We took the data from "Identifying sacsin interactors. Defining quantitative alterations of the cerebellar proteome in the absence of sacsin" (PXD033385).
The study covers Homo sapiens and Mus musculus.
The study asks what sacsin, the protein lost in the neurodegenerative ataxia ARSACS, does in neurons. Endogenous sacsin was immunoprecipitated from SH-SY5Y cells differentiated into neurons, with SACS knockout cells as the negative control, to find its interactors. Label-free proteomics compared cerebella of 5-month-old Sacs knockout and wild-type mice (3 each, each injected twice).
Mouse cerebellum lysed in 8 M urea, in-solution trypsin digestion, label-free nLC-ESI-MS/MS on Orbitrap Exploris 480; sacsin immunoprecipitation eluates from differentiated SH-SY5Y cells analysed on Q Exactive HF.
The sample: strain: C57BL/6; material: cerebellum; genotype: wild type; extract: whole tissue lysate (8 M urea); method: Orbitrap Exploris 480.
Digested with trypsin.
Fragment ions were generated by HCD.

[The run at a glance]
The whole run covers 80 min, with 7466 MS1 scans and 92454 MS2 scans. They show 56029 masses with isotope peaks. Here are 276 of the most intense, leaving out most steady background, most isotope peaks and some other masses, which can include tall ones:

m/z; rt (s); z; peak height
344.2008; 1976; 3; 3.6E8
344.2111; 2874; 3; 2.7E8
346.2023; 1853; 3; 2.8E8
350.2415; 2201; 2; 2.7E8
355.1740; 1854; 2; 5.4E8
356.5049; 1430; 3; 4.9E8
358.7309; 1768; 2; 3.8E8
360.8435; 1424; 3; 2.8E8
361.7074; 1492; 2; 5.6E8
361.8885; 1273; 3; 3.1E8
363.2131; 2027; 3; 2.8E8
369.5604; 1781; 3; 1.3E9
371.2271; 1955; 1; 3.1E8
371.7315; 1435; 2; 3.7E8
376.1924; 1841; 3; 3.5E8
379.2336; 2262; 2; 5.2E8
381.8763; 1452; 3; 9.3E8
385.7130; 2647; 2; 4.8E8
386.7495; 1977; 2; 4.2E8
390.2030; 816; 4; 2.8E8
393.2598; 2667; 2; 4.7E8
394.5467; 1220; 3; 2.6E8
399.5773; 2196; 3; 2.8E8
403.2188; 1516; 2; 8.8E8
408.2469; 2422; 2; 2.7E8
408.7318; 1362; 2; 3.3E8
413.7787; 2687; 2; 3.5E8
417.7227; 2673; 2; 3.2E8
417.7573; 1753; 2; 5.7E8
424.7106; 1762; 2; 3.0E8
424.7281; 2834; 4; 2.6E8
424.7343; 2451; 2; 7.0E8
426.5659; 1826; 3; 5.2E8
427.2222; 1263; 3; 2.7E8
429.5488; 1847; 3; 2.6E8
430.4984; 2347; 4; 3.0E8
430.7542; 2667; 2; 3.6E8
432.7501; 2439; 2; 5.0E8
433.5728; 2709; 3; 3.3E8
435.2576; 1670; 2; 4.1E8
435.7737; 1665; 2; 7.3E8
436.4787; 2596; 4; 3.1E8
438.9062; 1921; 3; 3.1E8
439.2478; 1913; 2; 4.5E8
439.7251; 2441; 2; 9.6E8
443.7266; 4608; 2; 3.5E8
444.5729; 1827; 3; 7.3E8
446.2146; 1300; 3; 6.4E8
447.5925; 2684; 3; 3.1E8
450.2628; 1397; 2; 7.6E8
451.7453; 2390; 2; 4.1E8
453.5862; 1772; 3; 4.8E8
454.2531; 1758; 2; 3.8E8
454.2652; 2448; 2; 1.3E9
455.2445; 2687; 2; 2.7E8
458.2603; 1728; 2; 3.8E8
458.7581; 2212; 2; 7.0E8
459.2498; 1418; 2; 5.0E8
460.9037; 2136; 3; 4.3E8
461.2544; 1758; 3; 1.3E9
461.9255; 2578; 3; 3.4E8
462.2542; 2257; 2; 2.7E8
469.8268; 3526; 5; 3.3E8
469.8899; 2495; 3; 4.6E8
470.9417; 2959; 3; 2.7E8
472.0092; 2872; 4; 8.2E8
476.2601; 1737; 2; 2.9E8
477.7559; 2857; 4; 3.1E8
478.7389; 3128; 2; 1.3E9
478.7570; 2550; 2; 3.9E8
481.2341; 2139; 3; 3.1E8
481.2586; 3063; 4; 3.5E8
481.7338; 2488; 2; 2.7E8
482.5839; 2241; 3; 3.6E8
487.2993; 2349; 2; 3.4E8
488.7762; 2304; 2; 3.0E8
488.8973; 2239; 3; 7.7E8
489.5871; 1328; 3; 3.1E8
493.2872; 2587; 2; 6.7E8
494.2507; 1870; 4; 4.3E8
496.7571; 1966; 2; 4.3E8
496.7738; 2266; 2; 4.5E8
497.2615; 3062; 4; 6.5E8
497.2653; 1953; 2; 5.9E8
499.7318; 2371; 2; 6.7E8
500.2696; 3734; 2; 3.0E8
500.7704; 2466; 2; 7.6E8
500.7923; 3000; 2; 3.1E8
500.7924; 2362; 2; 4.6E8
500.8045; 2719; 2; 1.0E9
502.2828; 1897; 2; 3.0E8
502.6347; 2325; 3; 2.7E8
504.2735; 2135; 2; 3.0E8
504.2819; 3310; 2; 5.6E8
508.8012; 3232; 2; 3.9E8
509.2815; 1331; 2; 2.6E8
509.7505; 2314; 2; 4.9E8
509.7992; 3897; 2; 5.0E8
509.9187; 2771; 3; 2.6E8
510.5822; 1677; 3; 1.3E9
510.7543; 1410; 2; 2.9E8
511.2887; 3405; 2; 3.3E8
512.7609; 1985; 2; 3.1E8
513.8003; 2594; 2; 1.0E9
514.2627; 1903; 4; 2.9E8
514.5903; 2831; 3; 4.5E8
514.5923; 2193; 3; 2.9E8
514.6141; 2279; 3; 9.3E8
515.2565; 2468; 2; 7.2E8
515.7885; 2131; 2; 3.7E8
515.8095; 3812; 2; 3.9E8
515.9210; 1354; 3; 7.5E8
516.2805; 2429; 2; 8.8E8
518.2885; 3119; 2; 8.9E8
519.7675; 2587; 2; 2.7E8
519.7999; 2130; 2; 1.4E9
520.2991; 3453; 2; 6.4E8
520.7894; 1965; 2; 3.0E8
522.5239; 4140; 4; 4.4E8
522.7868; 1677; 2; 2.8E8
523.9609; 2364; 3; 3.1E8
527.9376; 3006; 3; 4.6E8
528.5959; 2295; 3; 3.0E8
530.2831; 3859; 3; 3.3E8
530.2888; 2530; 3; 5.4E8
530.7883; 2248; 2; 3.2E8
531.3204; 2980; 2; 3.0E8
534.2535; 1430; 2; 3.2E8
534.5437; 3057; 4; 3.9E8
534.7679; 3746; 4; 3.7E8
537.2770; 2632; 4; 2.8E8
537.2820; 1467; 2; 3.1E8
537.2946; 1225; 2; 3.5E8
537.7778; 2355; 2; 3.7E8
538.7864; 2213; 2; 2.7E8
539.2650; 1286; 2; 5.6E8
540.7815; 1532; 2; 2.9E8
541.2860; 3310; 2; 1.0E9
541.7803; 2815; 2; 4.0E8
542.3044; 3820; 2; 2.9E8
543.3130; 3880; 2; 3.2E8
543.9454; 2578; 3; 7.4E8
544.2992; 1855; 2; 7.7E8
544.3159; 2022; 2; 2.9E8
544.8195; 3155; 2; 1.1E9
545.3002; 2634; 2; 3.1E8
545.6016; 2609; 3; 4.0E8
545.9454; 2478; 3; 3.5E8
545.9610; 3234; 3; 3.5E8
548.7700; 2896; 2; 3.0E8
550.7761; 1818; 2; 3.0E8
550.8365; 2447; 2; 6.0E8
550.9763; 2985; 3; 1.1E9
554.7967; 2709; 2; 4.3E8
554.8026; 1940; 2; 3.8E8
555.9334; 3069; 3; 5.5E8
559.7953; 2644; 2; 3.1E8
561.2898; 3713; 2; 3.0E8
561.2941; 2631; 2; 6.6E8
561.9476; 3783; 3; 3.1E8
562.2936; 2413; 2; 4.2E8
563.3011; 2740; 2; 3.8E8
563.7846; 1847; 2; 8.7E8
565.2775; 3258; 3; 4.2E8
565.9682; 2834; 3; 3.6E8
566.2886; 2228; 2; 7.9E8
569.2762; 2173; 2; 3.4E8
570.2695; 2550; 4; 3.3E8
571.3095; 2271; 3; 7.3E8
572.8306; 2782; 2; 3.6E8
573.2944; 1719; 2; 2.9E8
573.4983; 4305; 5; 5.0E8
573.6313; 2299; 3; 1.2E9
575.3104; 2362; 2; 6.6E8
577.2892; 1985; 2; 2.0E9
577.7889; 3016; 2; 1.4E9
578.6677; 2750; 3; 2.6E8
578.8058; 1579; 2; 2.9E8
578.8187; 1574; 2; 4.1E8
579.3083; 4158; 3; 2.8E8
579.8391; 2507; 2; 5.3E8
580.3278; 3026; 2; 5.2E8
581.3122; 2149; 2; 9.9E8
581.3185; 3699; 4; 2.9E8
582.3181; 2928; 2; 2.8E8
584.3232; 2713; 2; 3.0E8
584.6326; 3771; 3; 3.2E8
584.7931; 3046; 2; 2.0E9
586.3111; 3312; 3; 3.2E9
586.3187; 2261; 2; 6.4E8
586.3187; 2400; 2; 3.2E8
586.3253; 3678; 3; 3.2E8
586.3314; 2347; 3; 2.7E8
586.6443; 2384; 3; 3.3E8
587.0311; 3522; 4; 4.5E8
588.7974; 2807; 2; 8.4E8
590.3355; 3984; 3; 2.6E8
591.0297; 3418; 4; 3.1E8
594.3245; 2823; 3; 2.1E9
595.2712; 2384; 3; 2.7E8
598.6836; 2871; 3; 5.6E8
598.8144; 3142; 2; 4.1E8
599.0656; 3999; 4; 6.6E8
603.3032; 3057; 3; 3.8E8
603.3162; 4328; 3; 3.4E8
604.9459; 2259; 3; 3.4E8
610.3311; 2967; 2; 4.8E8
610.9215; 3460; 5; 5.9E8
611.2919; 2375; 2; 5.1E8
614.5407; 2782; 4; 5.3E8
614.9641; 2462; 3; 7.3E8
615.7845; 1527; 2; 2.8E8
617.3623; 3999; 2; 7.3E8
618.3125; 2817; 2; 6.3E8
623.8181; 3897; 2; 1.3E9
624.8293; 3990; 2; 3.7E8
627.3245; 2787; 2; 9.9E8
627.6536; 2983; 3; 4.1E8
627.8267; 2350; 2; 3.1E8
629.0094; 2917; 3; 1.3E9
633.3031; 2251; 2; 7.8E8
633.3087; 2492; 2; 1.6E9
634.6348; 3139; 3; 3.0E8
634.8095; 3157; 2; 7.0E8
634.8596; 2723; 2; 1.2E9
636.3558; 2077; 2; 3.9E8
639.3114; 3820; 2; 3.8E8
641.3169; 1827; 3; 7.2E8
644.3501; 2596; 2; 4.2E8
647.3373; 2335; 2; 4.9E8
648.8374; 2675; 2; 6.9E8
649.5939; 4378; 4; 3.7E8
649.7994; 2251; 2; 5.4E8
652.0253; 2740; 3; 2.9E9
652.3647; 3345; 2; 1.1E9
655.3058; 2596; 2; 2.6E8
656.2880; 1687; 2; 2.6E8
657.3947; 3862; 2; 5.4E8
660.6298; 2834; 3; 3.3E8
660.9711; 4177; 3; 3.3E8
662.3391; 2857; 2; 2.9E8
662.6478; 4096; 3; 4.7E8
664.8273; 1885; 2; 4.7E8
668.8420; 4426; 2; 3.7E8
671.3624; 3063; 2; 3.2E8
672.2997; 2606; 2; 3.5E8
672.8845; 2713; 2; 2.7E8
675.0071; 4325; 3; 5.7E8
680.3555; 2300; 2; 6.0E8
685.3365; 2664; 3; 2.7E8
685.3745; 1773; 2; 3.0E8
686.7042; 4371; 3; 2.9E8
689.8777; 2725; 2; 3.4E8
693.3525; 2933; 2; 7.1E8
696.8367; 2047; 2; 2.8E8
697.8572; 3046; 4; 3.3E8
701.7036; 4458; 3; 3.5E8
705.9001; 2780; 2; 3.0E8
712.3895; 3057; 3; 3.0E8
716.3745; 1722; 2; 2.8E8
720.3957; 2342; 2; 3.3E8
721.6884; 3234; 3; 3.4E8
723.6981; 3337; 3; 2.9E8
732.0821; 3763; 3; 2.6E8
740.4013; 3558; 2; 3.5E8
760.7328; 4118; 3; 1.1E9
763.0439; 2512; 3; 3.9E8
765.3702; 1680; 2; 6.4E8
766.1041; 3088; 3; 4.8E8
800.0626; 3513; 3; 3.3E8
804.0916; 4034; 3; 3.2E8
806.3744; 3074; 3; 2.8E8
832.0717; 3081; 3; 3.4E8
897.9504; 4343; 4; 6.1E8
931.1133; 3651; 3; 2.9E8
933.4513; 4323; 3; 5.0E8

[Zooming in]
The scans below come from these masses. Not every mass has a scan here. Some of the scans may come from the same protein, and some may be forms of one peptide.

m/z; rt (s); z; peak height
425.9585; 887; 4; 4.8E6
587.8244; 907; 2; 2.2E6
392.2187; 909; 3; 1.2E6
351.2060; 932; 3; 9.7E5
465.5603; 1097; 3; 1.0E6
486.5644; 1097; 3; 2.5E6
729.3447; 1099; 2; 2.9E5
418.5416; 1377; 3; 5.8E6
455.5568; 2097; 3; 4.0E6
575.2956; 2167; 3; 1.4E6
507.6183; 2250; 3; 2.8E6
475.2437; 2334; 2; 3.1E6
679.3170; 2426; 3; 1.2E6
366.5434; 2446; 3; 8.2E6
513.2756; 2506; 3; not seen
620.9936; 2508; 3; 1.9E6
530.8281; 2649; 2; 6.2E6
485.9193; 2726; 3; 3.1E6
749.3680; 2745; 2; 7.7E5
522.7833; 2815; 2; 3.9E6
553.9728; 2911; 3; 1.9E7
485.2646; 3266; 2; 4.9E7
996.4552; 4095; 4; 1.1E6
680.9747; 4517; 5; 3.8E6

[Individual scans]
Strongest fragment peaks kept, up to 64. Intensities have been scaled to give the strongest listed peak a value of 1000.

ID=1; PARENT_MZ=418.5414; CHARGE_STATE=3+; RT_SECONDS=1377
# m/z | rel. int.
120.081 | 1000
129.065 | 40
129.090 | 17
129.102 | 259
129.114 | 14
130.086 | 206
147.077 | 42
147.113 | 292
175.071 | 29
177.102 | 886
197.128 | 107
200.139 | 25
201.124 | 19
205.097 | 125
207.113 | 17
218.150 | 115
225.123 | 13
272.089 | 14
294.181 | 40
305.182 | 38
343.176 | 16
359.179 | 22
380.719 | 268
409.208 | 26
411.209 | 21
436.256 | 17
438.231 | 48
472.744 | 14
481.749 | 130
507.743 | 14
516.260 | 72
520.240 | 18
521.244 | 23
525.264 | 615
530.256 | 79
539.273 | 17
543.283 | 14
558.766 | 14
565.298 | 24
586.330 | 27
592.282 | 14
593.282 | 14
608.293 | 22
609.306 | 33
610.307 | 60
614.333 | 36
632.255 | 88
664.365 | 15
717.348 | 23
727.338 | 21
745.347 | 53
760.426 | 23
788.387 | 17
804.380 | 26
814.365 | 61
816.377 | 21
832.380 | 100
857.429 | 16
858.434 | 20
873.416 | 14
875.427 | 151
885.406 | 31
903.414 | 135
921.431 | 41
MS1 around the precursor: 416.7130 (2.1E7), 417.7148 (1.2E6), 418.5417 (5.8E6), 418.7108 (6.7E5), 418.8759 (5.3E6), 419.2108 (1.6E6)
Candidates:
1. GFSSDARDLSAK	0.99
Source protein: Parvalbumin alpha (Pvalb, P32848)
Fragment annotation:
ion	m/z
imm. F	120.081
a2+	177.102
y10++	525.264
y1+	147.113
y7++	380.719
y1-H2O+	129.102
y1-NH3+	130.086
y9++	481.749
b2+	205.097
y2+	218.150
y5-NH3+	516.260
y8++	438.231
internal SS-CO	147.077
y3+	305.182
internal SS	175.071
y2-H2O+	200.139
y7+	760.426
y8-NH3+	858.434
y2-NH3+	201.124
y9-H2O++	472.744
imm. R	129.114

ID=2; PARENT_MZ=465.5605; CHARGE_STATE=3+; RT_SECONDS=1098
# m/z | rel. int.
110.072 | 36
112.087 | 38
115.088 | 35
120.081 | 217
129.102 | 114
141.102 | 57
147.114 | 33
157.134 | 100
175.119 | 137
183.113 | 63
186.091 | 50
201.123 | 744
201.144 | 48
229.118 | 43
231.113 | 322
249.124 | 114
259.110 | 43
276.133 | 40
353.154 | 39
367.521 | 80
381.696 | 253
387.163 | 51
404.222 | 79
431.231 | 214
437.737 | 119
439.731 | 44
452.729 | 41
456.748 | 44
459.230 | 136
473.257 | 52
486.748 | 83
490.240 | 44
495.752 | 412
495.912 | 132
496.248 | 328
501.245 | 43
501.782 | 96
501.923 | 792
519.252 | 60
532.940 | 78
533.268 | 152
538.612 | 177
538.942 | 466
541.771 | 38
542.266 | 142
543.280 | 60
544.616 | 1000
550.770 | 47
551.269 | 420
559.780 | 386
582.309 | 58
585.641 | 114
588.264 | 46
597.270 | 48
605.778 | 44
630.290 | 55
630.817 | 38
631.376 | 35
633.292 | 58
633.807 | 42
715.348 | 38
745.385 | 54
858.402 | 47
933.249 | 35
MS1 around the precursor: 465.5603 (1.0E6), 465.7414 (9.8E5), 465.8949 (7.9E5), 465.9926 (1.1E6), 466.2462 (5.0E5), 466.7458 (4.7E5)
Candidates:
1. EFQEVSRDTQR	0.99
Source protein: Dystonin (Dst, Q91ZU6)
Fragment annotation:
ion	m/z
y9-NH3++	551.269
y8++	495.752
y9++	559.780
y6++	381.696
imm. F	120.081
y7++	431.231
y1+	175.119
a2+	249.124
y8-H2O++	486.748
y3+	404.222
y4+	519.252
b5+	633.292
b3-H2O+	387.163
b2-H2O+	259.110
y4-H2O+	501.245
imm. R-NH3	112.087

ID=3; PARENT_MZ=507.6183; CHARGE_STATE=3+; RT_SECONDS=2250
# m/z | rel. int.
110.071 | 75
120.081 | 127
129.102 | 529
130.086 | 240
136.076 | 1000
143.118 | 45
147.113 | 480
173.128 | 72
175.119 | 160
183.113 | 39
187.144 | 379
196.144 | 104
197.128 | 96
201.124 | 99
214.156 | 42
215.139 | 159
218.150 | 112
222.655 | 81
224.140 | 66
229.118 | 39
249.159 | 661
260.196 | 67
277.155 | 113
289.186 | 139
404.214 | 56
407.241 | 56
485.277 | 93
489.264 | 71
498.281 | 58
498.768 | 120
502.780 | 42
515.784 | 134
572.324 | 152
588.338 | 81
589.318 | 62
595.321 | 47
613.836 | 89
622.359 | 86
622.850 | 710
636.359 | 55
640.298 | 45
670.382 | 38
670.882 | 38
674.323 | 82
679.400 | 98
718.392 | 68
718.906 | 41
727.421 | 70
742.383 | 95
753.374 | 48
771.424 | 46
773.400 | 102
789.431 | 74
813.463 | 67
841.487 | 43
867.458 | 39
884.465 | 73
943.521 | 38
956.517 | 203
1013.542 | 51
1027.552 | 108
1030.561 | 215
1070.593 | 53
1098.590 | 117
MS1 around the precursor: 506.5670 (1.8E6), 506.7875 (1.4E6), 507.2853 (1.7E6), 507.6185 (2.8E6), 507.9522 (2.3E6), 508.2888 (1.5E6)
Candidates:
1. YITISGNRVIDAAK	0.99
Source protein: Dystonin (Dst, Q91ZU6)
Fragment annotation:
ion	m/z
imm. Y	136.076
y12++	622.850
a2+	249.159
y1-H2O+	129.102
y1+	147.113
internal IT-CO	187.144
y1-NH3+	130.086
y10+	1030.561
internal IT	215.139
y11++	572.324
y3+	289.186
y10++	515.784
b2+	277.155
y2+	218.150
y2-NH3+	201.124
internal IT-H2O	197.128
y4+	404.214
y10-NH3+	1013.542
b9++	502.780
internal ID	229.118
y13-NH3++	670.882
y13-H2O++	670.382

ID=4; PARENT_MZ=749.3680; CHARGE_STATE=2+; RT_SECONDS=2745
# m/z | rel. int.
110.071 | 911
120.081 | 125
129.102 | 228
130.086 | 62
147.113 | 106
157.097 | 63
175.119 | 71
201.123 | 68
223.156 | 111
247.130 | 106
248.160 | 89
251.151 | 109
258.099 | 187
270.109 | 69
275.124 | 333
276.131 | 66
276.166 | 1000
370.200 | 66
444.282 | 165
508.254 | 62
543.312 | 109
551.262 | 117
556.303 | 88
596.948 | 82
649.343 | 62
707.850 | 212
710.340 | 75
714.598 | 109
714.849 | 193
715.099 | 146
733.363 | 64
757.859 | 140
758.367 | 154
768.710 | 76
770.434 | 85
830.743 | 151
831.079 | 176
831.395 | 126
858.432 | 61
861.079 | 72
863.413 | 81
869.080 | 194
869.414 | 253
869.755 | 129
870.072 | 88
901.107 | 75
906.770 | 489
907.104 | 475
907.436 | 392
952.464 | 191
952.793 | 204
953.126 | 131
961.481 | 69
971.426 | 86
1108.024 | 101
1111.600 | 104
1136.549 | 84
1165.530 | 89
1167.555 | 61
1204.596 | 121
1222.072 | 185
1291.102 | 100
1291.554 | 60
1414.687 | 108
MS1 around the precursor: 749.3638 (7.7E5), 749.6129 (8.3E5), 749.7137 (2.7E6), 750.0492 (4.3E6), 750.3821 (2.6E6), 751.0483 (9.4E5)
Candidates: no confident match
Seems to contain ions of: LHEQPQFQGAPGDLSVPAVEK (3+, m/z 749.71): y1+ 147.113, b2+ 251.151, b4+ 508.254, y5+ 543.312, b6+ 733.363, y11+ 1111.600, b10+ 1136.549

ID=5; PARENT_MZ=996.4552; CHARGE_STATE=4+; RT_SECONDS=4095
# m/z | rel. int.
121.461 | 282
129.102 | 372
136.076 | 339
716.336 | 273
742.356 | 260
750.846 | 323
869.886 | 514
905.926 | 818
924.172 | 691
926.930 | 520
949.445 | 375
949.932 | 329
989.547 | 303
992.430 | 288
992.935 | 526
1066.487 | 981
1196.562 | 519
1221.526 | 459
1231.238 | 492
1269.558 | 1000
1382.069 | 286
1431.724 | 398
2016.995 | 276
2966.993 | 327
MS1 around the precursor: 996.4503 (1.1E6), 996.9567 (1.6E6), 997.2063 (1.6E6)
Candidates:
1. YQHDDGRVSYPLC(+57.02)FIFSSPVGC(+57.02)KPEQQMMYAGSK	0.90
Source protein: Glia maturation factor beta (Gmfb, Q9CQI3)
Fragment annotation:
ion	m/z
y11+	1269.558
y19++	1066.487
y16++	905.926
y18++	992.935
y21++	1196.562
b14++	869.886
y32+++	1231.238
b10+	1221.526
y17++	949.445
y1-H2O+	129.102
imm. Y	136.076
b12++	716.336

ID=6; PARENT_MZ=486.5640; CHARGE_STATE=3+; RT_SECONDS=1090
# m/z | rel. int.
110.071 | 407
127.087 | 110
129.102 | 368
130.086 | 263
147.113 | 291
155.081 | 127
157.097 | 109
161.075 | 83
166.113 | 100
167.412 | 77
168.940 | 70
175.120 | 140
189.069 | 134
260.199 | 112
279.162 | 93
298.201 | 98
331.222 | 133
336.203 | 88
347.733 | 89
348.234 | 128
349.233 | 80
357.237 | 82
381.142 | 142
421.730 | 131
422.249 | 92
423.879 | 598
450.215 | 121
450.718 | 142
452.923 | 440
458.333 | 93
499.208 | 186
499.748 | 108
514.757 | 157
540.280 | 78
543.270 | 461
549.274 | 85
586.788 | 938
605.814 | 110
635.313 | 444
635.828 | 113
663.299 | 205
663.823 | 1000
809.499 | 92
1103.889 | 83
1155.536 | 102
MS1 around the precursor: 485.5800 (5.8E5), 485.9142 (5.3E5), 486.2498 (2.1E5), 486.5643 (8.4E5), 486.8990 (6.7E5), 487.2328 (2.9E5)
Candidates:
1. MGPSGGEGVEPERR	0.99
Source protein: LIM and SH3 domain protein 1 (Lasp1, Q61792)
Fragment annotation:
ion	m/z
y13++	663.823
y11++	586.788
y12+++	423.879
y10++	543.270
y12++	635.313
internal GV-CO	129.102
y9++	514.757
y1+	175.120
b2+	189.069
y2+	331.222
y7++	421.730
internal GP	155.081
internal GP-CO	127.087
internal GV	157.097
y11-NH3+	1155.536
y2++	166.113
y4++	279.162
a2+	161.075

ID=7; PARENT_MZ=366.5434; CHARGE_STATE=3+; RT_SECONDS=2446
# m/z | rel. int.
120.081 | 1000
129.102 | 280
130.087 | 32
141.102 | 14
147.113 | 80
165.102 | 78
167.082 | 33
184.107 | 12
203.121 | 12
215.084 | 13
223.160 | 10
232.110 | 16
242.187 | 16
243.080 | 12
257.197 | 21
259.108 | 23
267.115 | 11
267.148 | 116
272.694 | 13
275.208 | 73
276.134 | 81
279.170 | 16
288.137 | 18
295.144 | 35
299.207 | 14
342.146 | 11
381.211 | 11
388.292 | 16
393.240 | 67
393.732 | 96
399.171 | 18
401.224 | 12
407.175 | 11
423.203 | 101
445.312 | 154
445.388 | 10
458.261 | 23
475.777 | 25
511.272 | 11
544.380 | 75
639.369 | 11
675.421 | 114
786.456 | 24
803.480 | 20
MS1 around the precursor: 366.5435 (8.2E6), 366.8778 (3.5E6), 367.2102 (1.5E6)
Candidates:
1. FFQMVGLKK	0.99
Source protein: Parvalbumin alpha (Pvalb, P32848)
Fragment annotation:
ion	m/z
imm. F	120.081
y1-H2O+	129.102
y4+	445.312
a2+	267.148
y6+	675.421
b3+	423.203
y7-NH3++	393.732
internal FQ	276.134
y1+	147.113
y5+	544.380
y2+	275.208
b2+	295.144
y1-NH3+	130.087
y8++	475.777
y7-NH3+	786.456
y2-H2O+	257.197
y7+	803.480
internal MVG	288.137
y3+	388.292
internal LK	242.187
internal GLK	299.207
y5++	272.694
internal MVGL	401.224
internal FQM	407.175
y4++	223.160

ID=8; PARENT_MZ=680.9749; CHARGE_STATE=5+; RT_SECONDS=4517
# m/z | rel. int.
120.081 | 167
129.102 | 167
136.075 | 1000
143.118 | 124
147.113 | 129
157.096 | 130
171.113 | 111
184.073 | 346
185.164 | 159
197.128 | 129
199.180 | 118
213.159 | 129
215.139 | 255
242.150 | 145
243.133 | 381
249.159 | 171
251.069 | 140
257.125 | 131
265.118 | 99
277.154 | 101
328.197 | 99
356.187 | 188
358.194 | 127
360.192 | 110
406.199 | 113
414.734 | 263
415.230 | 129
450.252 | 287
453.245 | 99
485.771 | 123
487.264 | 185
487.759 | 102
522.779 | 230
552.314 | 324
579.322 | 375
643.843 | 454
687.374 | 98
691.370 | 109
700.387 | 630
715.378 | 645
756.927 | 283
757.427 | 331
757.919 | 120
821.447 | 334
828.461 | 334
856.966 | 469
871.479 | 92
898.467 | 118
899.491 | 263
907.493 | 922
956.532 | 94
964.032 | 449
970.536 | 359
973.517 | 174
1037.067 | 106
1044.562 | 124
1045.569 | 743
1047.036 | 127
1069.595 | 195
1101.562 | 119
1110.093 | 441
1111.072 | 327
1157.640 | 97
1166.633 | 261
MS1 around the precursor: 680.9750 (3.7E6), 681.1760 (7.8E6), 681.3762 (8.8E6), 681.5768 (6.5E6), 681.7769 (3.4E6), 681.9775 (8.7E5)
Candidates:
1. VGAGAPVYLAAVLEYLTAEILELAGNAARDNKK	0.99
Source protein: Histone H2A type 1-B (H2ac4, C0HKE1) (or a close relative)
Fragment annotation:
ion	m/z
imm. Y	136.075
y17++	907.493
y19++	1045.569
b8+	715.378
y13++	700.387
y16++	856.966
y12++	643.843
y18++	964.032
y20++	1110.093
internal LE	243.133
y11++	579.322
b11+	970.536
y15++	821.447
b9+	828.461
y14++ iso1	757.427
b7+	552.314
y14++	756.927
b10+	899.491
y21++	1166.633
internal LT	215.139
y10++	522.779
b12+	1069.595
y9++	487.264
y9+	973.517
internal YL-CO	249.159
a2+	129.102
internal VL-CO	185.164
internal AAV	242.150
internal NAA	257.125
b2+	157.096
y1+	147.113
internal PV	197.128
internal VL	213.159
y10+	1044.562
internal AV-CO	143.118
y20-NH3++	1101.562
internal LEY	406.199
internal AV	171.113
internal PVY	360.192
internal YL	277.154
b6+	453.245
y11+	1157.640

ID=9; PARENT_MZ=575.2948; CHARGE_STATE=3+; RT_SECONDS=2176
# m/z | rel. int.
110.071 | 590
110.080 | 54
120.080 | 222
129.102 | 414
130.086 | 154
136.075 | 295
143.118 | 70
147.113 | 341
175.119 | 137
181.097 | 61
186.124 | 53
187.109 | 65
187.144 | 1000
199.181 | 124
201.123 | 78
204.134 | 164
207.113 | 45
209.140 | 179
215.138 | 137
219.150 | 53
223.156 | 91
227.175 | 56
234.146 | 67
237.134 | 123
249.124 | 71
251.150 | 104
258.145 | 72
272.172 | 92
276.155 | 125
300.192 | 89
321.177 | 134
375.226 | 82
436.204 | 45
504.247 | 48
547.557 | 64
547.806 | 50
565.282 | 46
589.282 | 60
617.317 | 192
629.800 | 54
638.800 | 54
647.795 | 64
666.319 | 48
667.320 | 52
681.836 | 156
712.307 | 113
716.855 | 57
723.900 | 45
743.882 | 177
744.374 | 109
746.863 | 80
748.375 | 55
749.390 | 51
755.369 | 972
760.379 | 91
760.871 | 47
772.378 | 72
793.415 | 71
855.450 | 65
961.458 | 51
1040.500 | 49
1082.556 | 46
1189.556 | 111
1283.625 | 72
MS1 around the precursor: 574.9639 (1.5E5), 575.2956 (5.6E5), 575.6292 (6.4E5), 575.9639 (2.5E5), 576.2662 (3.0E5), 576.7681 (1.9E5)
Candidates:
1. TIFEYHRVELDSSK	0.99
Source protein: Plexin domain-containing protein 1 (Plxdc1, Q91ZV7)
Fragment annotation:
ion	m/z
a2+	187.144
y12++	755.369
imm. H	110.071
y1-H2O+	129.102
y1+	147.113
imm. Y	136.075
imm. F	120.080
y10++	617.317
y11++	681.836
y1-NH3+	130.086
b2+	215.138
y3+	321.177
y7-NH3+	760.379
y12-NH3++	746.863
y2+	234.146
y4+	436.204

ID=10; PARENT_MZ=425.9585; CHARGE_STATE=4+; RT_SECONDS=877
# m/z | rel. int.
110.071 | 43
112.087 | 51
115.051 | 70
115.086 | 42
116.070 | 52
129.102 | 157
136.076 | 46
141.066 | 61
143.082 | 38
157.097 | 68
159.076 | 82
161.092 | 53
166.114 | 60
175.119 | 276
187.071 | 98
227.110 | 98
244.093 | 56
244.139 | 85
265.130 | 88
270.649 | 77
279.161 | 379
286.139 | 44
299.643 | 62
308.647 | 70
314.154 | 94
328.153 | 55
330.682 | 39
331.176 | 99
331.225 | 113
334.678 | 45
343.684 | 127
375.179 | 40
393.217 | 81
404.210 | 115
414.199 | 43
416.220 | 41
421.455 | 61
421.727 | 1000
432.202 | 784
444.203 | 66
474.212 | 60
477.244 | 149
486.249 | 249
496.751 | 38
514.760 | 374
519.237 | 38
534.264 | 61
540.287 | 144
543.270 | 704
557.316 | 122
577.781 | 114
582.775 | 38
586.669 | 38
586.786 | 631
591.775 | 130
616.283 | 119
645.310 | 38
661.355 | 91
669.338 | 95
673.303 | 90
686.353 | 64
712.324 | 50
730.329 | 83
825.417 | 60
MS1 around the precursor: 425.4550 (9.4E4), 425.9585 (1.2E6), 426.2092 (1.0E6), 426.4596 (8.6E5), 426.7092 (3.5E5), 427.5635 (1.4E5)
Against scan 6, the neutral mass is about 243.13 Da heavier. Shared peaks include scan 6's y1+, y2++, y4++, y7++, y9++, y10++ and y11++. Moved by the same mass: scan 6's b2+ to 432.202 (b4+ here).
Candidates:
1. SRMGPSGGEGVEPERR	0.99
Source protein: LIM and SH3 domain protein 1 (Lasp1, Q61792)
Fragment annotation:
ion	m/z
y7++	421.727
b4+	432.202
y10++	543.270
y11++	586.786
y4++	279.161
y9++	514.760
y1+	175.119
y8++	486.249
internal GV-CO	129.102
y8-H2O++	477.244
y4-NH3+	540.287
y5++	343.684
y4+	557.316
b6+	616.283
a4+	404.210
y11-H2O++	577.781
internal GE	187.071
b7+	673.303
b5++	265.130
b2+	244.139
b8+	730.329
internal GE-CO	159.076
y6++	393.217
y4-NH3++	270.649
b6++	308.647
internal GG	115.051
internal GV	157.097
y5+	686.353
b6-H2O++	299.643
precursor-H2O++++	421.455
y10-H2O++	534.264
y2++	166.114
y7-NH3+	825.417
internal GGE	244.093
b7-H2O++	328.153
imm. R-NH3	112.087
b8-H2O+	712.324
y5-H2O++	334.678
internal EGV	286.139
b3+	375.179
a7+	645.310

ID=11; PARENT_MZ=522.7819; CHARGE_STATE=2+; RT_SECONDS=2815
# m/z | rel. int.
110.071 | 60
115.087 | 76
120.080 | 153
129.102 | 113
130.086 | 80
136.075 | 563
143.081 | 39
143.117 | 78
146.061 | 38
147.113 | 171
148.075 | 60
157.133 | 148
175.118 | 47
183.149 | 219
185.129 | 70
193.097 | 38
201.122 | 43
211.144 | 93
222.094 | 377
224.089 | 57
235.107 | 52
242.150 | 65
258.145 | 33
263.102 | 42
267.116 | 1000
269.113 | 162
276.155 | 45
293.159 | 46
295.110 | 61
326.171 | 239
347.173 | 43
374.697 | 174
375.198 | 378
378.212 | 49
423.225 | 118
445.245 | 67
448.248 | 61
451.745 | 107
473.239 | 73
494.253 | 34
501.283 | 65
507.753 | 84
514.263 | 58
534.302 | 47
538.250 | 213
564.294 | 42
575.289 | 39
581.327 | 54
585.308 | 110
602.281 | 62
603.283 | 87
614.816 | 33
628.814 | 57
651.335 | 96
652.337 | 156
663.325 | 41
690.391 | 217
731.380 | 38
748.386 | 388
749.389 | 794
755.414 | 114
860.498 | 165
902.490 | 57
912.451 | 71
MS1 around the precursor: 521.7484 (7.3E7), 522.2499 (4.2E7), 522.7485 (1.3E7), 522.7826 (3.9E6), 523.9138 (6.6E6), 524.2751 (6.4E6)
Candidates:
1. (+43.01)-VFGLHSVSR	0.40
Source protein: Dihydropyrimidinase-related protein 1 (Crmp1, P97427), if the peptide is right
Fragment annotation:
ion	m/z
imm. F	120.080
y7+	755.414
y5+	585.308
y8++	451.745
a1+	115.087
y4+	448.248
imm. H	110.071
precursor-NH3++	514.263
y8+	902.490
y7++	378.212
y1+	175.118
y5++	293.159
b3+	347.173
b1+	143.081

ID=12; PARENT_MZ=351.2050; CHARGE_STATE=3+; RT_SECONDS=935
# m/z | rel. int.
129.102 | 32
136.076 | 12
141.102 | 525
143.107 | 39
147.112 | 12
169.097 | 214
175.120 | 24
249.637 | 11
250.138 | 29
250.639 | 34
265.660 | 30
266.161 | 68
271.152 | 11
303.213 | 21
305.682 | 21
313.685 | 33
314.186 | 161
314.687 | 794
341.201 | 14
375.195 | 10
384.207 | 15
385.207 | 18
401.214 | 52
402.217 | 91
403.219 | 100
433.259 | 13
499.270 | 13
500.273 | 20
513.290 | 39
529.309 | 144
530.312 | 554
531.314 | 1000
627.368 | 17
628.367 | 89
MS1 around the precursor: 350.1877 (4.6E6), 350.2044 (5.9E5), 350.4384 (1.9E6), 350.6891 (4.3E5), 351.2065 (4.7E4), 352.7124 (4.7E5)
Candidates:
1. TPARPPERK	0.90
Source protein: TRIO and F-actin-binding protein (Triobp, Q99KW3)
Fragment annotation:
ion	m/z
y4+	529.309
y5++	313.685
y1-H2O+	129.102
y2+	303.213
y1+	147.112

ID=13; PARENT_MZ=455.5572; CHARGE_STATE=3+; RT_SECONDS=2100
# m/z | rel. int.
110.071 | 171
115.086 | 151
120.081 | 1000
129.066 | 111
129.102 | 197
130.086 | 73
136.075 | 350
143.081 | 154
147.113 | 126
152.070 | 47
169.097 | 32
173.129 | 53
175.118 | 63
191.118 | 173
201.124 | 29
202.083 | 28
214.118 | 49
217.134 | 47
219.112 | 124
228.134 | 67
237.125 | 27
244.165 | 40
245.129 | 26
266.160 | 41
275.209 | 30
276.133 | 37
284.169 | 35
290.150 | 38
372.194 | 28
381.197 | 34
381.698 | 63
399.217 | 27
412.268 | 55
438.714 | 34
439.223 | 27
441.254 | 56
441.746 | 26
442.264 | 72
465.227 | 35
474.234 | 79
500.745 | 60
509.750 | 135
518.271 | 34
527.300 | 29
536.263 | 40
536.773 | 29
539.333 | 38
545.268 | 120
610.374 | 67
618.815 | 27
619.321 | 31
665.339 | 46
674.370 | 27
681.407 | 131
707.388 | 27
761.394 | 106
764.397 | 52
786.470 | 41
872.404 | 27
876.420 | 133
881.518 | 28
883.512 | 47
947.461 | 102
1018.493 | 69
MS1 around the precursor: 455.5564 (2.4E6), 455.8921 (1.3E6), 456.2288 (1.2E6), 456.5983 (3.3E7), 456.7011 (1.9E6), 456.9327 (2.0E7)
Candidates:
1. GAFAAADSFDHKK	0.99
Source protein: Parvalbumin alpha (Pvalb, P32848)
Fragment annotation:
ion	m/z
imm. F	120.081
y1-H2O+	129.102
internal AF-CO	191.118
imm. H	110.071
internal AA	143.081
internal AA-CO	115.086
y9++	509.750
y7+	876.420
y1+	147.113
internal AF	219.112
y10++	545.268
b2+	129.066
y6+	761.394
y8+	947.461
y8++	474.234
y1-NH3+	130.086
y9+	1018.493
y9-H2O++	500.745
y3+	412.268
internal AAA	214.118
internal HK	266.160
y10-H2O++	536.263
internal AFA	290.150
b3+	276.133
y8-H2O++	465.227
y6++	381.197
y7++	438.714
y11++ iso1	619.321
y2+	275.209
y4+	527.300
y6-H2O++	372.194
y11++	618.815
y5+	674.370

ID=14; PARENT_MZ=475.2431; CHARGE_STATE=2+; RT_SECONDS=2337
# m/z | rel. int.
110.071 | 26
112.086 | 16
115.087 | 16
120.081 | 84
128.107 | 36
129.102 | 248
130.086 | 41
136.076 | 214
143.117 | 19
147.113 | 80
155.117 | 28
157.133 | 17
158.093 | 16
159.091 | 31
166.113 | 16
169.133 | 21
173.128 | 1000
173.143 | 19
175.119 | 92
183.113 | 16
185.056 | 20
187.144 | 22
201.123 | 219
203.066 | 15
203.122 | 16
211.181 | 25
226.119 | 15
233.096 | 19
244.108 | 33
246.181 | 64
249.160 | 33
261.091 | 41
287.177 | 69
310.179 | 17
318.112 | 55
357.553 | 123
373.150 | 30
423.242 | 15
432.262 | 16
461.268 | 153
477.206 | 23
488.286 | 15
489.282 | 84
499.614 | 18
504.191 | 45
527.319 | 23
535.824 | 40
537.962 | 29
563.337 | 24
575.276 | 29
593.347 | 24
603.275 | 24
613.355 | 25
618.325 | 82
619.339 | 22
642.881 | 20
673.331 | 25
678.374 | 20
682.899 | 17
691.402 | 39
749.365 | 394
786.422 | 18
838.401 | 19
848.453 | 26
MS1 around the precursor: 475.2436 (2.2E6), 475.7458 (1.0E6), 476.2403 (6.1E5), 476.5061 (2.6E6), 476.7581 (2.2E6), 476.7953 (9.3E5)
Candidates:
1. TVMEGWVK	0.99
Source protein: Hydroxyacyl-thioester dehydratase type 2 (Rpp14, J3QMX0)
Fragment annotation:
ion	m/z
a2+	173.128
y6+	749.365
y1-H2O+	129.102
b2+	201.123
y4+	489.282
y5+	618.325
y1+	147.113
y2+	246.181
internal MEG	318.112
internal MEGW	504.191
y1-NH3+	130.086
internal ME	261.091
internal GW	244.108
imm. W	159.091
internal EGW	373.150
internal ME-CO	233.096
b2-H2O+	183.113
y3+	432.262

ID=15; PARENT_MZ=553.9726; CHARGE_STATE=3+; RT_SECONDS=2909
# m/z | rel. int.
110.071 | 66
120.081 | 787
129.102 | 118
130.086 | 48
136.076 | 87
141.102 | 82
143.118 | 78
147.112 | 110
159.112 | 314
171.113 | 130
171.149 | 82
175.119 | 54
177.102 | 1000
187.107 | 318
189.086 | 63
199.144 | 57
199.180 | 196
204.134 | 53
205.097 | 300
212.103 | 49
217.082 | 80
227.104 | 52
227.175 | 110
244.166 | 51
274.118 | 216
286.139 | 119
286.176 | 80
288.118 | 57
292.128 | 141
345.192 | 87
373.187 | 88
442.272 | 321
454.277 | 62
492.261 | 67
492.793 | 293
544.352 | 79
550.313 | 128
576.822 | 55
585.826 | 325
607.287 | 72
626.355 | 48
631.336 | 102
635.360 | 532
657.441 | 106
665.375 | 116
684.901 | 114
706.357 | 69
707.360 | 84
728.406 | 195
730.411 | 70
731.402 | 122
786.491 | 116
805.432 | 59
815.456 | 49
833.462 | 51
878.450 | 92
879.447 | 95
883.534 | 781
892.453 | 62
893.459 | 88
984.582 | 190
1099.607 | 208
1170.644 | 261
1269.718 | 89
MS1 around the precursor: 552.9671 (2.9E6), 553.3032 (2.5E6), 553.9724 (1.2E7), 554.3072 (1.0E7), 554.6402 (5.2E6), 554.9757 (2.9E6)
Candidates:
1. GFSVVADTPELQRIK	0.99
Source protein: LIM and SH3 domain protein 1 (Lasp1, Q61792)
Fragment annotation:
ion	m/z
a2+	177.102
imm. F	120.081
y7+	883.534
y11++	635.360
y10++	585.826
y7++	442.272
internal SV	187.107
internal SV-CO	159.112
b2+	205.097
y8++	492.793
y10+	1170.644
b3-H2O+	274.118
y9+	1099.607
y13++	728.406
y8+	984.582
b3+	292.128
internal VA	171.113
y9++	550.313
internal VAD	286.139
y1-H2O+	129.102
y1+	147.112
y5+	657.441
y11+	1269.718
b4-H2O+	373.187
internal VV-CO	171.149
internal SVV	286.176
internal DT	217.082
y4+	544.352
internal VA-CO	143.118
internal DT-CO	189.086
internal ADT	288.118
internal VV	199.144
y10-H2O++	576.822
internal PE	227.104
y1-NH3+	130.086
y11-H2O++	626.355

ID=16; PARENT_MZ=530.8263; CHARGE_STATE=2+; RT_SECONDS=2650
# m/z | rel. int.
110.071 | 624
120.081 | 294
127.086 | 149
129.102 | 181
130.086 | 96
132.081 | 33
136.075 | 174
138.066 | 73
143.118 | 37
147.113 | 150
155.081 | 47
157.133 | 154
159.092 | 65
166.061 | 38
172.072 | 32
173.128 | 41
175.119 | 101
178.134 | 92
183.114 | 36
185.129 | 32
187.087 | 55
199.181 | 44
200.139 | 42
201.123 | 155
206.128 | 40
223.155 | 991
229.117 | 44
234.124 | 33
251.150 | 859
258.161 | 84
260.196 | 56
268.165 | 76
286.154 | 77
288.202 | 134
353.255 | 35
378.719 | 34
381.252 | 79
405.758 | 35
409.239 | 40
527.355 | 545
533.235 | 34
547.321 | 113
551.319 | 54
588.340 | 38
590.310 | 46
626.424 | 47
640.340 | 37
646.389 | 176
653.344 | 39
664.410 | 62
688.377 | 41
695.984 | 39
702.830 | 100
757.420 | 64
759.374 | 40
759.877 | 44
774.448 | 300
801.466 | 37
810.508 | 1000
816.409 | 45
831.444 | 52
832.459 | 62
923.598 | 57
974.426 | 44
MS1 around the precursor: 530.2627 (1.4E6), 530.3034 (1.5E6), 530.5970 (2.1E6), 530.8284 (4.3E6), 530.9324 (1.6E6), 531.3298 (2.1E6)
Candidates:
1. HLPSVPGLLK	0.99
Source protein: Amine oxidase [flavin-containing] B (Maob, Q8BW75)
Fragment annotation:
ion	m/z
y8+	810.508
a2+	223.155
b2+	251.150
imm. H	110.071
y5+	527.355
y1-H2O+	129.102
y1+	147.113
internal PG-CO	127.086
y1-NH3+	130.086
internal PGLL	381.252
internal PGL	268.165
y9+	923.598
y2+	260.196
internal PSVPGL	551.319
internal PG	155.081
y6+	626.424
b7+	688.377
b8+	801.466
y8++	405.758

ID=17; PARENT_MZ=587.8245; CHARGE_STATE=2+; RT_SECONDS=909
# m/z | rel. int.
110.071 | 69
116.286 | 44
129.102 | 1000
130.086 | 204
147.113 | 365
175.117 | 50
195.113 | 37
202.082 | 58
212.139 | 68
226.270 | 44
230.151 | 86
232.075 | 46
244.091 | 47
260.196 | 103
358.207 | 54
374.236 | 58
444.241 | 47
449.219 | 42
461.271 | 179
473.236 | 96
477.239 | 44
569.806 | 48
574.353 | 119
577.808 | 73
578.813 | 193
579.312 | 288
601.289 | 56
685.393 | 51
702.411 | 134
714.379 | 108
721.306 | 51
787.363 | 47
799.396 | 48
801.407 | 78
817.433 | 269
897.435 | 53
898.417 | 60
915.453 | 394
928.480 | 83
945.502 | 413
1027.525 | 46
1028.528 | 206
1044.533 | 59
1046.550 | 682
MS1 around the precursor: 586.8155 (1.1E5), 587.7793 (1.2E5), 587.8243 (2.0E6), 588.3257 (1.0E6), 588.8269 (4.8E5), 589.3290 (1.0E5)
Candidates:
1. KTQDQISNIK	0.99
Source protein: LIM and SH3 domain protein 1 (Lasp1, Q61792)
Fragment annotation:
ion	m/z
y1-H2O+	129.102
y9+	1046.550
y8+	945.502
b8+	915.453
y1+	147.113
precursor-NH3++	579.312
y7+	817.433
b9+	1028.528
y1-NH3+	130.086
precursor-H2O++	578.813
y4+	461.271
y6+	702.411
y5+	574.353
b6+	714.379
y2+	260.196
b4+	473.236
b2+	230.151
y8-NH3+	928.480
b7+	801.407
b2-H2O+	212.139
b8-NH3+	898.417
y3+	374.236
internal SN	202.082
b5+	601.289
b3+	358.207
b8-H2O+	897.435
y6-NH3+	685.393
internal QD	244.091
y4-NH3+	444.241
b8-H2O++	449.219

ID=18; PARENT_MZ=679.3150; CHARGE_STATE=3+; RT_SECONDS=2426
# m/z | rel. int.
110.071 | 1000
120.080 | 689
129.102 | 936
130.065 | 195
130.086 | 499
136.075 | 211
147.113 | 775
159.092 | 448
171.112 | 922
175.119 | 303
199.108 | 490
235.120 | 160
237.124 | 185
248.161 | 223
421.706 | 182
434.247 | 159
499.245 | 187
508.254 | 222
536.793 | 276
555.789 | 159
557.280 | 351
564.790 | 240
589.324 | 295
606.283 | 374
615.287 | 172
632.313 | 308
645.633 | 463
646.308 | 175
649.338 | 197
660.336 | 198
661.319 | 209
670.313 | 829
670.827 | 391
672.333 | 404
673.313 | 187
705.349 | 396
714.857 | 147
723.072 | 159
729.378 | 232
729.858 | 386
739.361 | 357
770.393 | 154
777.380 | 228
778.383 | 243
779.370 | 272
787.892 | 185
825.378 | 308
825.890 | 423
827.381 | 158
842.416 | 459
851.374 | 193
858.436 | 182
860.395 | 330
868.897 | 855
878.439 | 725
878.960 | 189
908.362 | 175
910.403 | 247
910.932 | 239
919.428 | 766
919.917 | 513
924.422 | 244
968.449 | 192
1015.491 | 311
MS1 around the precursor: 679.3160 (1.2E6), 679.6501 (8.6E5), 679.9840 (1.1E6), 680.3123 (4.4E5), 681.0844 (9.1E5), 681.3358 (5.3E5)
Candidates:
1. TPTSGDFSDLHTQTNWTK	0.99
Source protein: NHS-like protein 1 (Nhsl1, Q8CAF4)
Fragment annotation:
ion	m/z
imm. H	110.071
y1-H2O+	129.102
a2+	171.112
y15++	868.897
y1+	147.113
y16++	919.428
y7+	878.439
imm. F	120.080
y1-NH3+	130.086
b2+	199.108
y17+++	645.633
imm. W	159.092
y12++	739.361
y15-NH3++	860.395
y8+	1015.491
y5-NH3+	632.313
y14++	825.378
y16-H2O++	910.403
y9++	564.790
y6+	777.380
y2+	248.161
y8++	508.254
y5+	649.338
precursor-H2O+++	673.313
y8-H2O++	499.245
b9+	908.362
y9-H2O++	555.789
y3+	434.247

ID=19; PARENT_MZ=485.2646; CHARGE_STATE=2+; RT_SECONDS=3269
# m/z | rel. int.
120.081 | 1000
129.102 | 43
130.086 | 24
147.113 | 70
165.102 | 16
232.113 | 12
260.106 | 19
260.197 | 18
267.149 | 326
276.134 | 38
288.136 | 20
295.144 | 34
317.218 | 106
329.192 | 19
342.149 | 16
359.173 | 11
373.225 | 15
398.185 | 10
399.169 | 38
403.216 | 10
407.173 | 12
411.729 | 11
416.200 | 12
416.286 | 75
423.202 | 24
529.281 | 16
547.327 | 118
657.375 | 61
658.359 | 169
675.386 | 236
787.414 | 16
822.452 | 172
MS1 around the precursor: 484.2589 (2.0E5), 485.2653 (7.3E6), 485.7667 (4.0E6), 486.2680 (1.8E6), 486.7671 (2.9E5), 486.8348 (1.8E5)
Relative to scan 7, this peptide measures about 128.09 Da lighter. Shared peaks include that scan's b2+, b3+ and y1+. Shifted by that mass: scan 7's y3+ to 260.197 (y2+ here), y4+ to 317.218 (y3+ here), y5+ to 416.286 (y4+ here), y6+ to 547.327 (y5+ here), y7+ to 675.386 (y6+ here).
Candidates:
1. FFQMVGLK	0.99
Source protein: Parvalbumin alpha (Pvalb, P32848)
Fragment annotation:
ion	m/z
imm. F	120.081
a2+	267.149
y6+	675.386
y7+	822.452
y6-NH3+	658.359
y5+	547.327
y3+	317.218
y4+	416.286
y1+	147.113
y1-H2O+	129.102
internal FQ	276.134
b2+	295.144
y1-NH3+	130.086
b3+	423.202
internal MVG	288.136
internal QM	260.106
y2+	260.197
internal FQM	407.173
internal QM-CO	232.113
internal QMV	359.173
y7++	411.729
y7-NH3++	403.216

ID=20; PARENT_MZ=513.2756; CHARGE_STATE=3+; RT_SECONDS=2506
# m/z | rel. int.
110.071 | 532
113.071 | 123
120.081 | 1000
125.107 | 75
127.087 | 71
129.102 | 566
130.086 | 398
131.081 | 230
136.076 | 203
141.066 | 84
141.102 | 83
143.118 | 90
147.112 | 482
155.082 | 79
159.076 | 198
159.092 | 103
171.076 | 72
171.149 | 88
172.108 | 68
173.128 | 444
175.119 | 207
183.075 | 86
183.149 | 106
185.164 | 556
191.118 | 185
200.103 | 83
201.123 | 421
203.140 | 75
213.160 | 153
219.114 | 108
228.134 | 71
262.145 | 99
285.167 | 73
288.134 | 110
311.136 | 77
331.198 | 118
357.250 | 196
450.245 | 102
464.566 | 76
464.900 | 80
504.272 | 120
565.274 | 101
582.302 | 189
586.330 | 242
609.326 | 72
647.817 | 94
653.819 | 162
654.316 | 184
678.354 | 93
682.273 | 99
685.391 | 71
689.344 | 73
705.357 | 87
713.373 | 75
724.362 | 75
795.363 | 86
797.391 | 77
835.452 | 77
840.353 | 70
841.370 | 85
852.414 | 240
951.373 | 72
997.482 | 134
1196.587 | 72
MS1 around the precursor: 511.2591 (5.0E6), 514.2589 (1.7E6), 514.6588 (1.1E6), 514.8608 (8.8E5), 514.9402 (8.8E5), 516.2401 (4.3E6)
Candidates:
1. QRTSIVSSLDFQR with an M+1 precursor	0.80
Source protein: Ankyrin repeat and sterile alpha motif domain-containing protein 1B (Anks1b, Q8BIZ1), if the peptide is right
Fragment annotation:
ion	m/z
imm. F	120.081
b5+	586.330
y7+	852.414
y1+	175.119
y3+	450.245
y4+	565.274
y5+	678.354
b2+	285.167
b6+	685.391

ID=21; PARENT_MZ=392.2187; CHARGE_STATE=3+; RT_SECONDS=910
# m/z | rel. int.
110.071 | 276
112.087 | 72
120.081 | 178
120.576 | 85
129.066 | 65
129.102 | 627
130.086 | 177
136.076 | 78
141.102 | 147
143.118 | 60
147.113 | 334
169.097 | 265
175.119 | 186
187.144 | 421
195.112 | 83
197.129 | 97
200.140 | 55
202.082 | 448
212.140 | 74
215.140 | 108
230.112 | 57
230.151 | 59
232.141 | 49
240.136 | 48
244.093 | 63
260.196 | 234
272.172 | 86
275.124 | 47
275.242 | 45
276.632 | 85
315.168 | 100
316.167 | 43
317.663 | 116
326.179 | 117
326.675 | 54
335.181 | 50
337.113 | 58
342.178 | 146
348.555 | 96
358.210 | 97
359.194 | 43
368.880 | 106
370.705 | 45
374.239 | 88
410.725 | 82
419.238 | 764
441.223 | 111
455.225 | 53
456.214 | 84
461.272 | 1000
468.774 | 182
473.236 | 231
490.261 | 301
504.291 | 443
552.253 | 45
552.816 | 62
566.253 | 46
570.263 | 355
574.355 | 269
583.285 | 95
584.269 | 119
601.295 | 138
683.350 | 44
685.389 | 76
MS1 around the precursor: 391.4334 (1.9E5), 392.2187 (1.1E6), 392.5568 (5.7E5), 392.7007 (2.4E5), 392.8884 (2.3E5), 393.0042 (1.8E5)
The same neutral mass as scan 17, in a different charge state and at about the same time. Recurring here: that scan's b3+, b4+, b5+, y1+, y2+, y3+, y4+ and y5+.
Candidates:
1. KTQDQISNIK	0.99
Source protein: LIM and SH3 domain protein 1 (Lasp1, Q61792)
Fragment annotation:
ion	m/z
y4+	461.272
y1-H2O+	129.102
y1+	147.113
y5+	574.355
y2+	260.196
b4+	473.236
y1-NH3+	130.086
b5+	601.295
b5-NH3+	584.269
internal ISN	315.168
b3+	358.210
b5-H2O+	583.285
y3+	374.239
b4-NH3+	456.214
y6-NH3+	685.389
b2-H2O+	212.140
b2+	230.151
b4-H2O+	455.225

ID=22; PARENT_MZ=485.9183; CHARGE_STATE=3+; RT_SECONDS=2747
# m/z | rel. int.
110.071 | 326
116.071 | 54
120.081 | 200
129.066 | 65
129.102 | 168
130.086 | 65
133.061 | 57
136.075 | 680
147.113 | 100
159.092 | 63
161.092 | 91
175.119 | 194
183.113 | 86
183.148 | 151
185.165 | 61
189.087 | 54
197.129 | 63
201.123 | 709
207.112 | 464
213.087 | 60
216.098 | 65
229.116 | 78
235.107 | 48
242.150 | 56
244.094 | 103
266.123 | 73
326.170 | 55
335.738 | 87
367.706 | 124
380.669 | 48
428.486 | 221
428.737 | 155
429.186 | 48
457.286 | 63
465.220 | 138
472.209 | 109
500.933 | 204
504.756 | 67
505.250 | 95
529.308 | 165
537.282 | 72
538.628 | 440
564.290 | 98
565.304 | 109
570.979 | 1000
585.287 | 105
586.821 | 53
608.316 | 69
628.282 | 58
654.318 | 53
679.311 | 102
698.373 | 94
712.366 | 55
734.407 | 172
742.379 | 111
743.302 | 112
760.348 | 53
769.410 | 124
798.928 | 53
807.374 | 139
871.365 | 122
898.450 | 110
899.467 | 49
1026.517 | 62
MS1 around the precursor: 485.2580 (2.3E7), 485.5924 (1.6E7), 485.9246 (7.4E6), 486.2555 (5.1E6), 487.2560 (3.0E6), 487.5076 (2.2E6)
Candidates:
1. TSQLQEALLHCGR	0.95
Source protein: Dystonin (Dst, Q91ZU6)
Fragment annotation:
ion	m/z
imm. H	110.071
y1+	175.119
y7+	769.410
y8+	898.450
y4+	472.209
y5+	585.287
y9-NH3++	505.250
y6+	698.373
a2+	161.092
y9-H2O++	504.756
y9+	1026.517
b2+	189.087

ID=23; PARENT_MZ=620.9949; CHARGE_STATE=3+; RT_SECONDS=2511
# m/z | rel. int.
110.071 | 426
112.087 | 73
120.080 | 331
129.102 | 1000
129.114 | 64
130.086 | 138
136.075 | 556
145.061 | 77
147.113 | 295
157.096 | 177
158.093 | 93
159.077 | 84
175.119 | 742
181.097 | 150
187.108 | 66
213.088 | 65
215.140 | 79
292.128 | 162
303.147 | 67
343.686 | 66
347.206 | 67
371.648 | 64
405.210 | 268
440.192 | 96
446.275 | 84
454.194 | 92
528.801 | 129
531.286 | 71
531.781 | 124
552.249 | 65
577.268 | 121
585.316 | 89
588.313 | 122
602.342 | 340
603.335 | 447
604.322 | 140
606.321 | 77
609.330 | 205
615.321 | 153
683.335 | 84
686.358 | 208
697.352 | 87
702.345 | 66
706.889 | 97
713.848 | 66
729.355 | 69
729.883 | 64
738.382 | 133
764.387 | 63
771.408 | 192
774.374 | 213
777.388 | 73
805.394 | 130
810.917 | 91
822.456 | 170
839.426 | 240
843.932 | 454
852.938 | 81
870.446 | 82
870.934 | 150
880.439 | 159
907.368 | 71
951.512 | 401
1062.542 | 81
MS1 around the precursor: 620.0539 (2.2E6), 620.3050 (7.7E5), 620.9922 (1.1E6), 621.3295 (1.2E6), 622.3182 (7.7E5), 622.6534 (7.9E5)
Candidates:
1. YREQVETLRPWIDR	0.99
Source protein: Dystonin (Dst, Q91ZU6)
Fragment annotation:
ion	m/z
y1+	175.119
imm. Y	136.075
b13++	843.932
y5+	686.358
y12++	771.408
precursor-NH3+++	615.321
b6+	805.394
y8++	528.801
b9++	588.313
b4+	577.268
y11++	706.889
y1-NH3+	158.093
imm. R-NH3	112.087
a6+	777.388
b2-NH3+	303.147
y5++	343.686
imm. R	129.114
b11++	729.883

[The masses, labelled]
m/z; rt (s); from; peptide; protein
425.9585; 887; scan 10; SRMGPSGGEGVEPERR; Lasp1
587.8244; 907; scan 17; KTQDQISNIK; Lasp1
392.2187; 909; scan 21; KTQDQISNIK; Lasp1
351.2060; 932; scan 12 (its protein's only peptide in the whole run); TPARPPERK; Triobp (rests on one peptide)
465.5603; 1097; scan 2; EFQEVSRDTQR; Dst
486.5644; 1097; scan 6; MGPSGGEGVEPERR; Lasp1
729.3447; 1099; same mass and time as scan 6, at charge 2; MGPSGGEGVEPERR; Lasp1
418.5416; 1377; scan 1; GFSSDARDLSAK; Pvalb
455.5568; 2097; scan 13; GAFAAADSFDHKK; Pvalb
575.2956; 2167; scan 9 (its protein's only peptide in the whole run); TIFEYHRVELDSSK; Plxdc1 (rests on one peptide)
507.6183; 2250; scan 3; YITISGNRVIDAAK; Dst
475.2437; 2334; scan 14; TVMEGWVK; Rpp14
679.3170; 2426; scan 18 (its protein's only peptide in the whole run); TPTSGDFSDLHTQTNWTK; Nhsl1 (rests on one peptide)
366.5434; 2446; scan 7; FFQMVGLKK; Pvalb
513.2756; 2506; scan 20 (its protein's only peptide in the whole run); QRTSIVSSLDFQR with an M+1 precursor (uncertain); Anks1b, if the peptide is right (rests on one peptide)
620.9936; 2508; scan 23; YREQVETLRPWIDR; Dst
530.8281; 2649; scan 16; HLPSVPGLLK; Maob
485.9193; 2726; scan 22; TSQLQEALLHCGR; Dst
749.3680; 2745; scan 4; unassigned; -
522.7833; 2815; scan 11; (+43.01)-VFGLHSVSR (only a guess); Crmp1, if the peptide is right
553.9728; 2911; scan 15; GFSVVADTPELQRIK; Lasp1
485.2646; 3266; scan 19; FFQMVGLK; Pvalb
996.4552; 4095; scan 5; YQHDDGRVSYPLC(+57.02)FIFSSPVGC(+57.02)KPEQQMMYAGSK; Gmfb
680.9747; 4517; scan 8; VGAGAPVYLAAVLEYLTAEILELAGNAARDNKK; H2ac4 (or a close relative)

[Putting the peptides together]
- Scans 1, 7, 13 and 19: 4 peptides of Parvalbumin alpha (Pvalb, P32848). These scans cover residues 17-38 and 70-81 of its 110 residues.
- Scans 2, 3, 22 and 23: 4 peptides of Dystonin (Dst, Q91ZU6). These scans cover residues 3908-3921, 4891-4904, 4997-5007 and 5315-5327 of its 7393 residues.
- Scans 6, 10, 15, 17 and 21: 4 peptides of LIM and SH3 domain protein 1 (Lasp1, Q61792). These scans cover residues 97-121 and 129-144 of its 263 residues.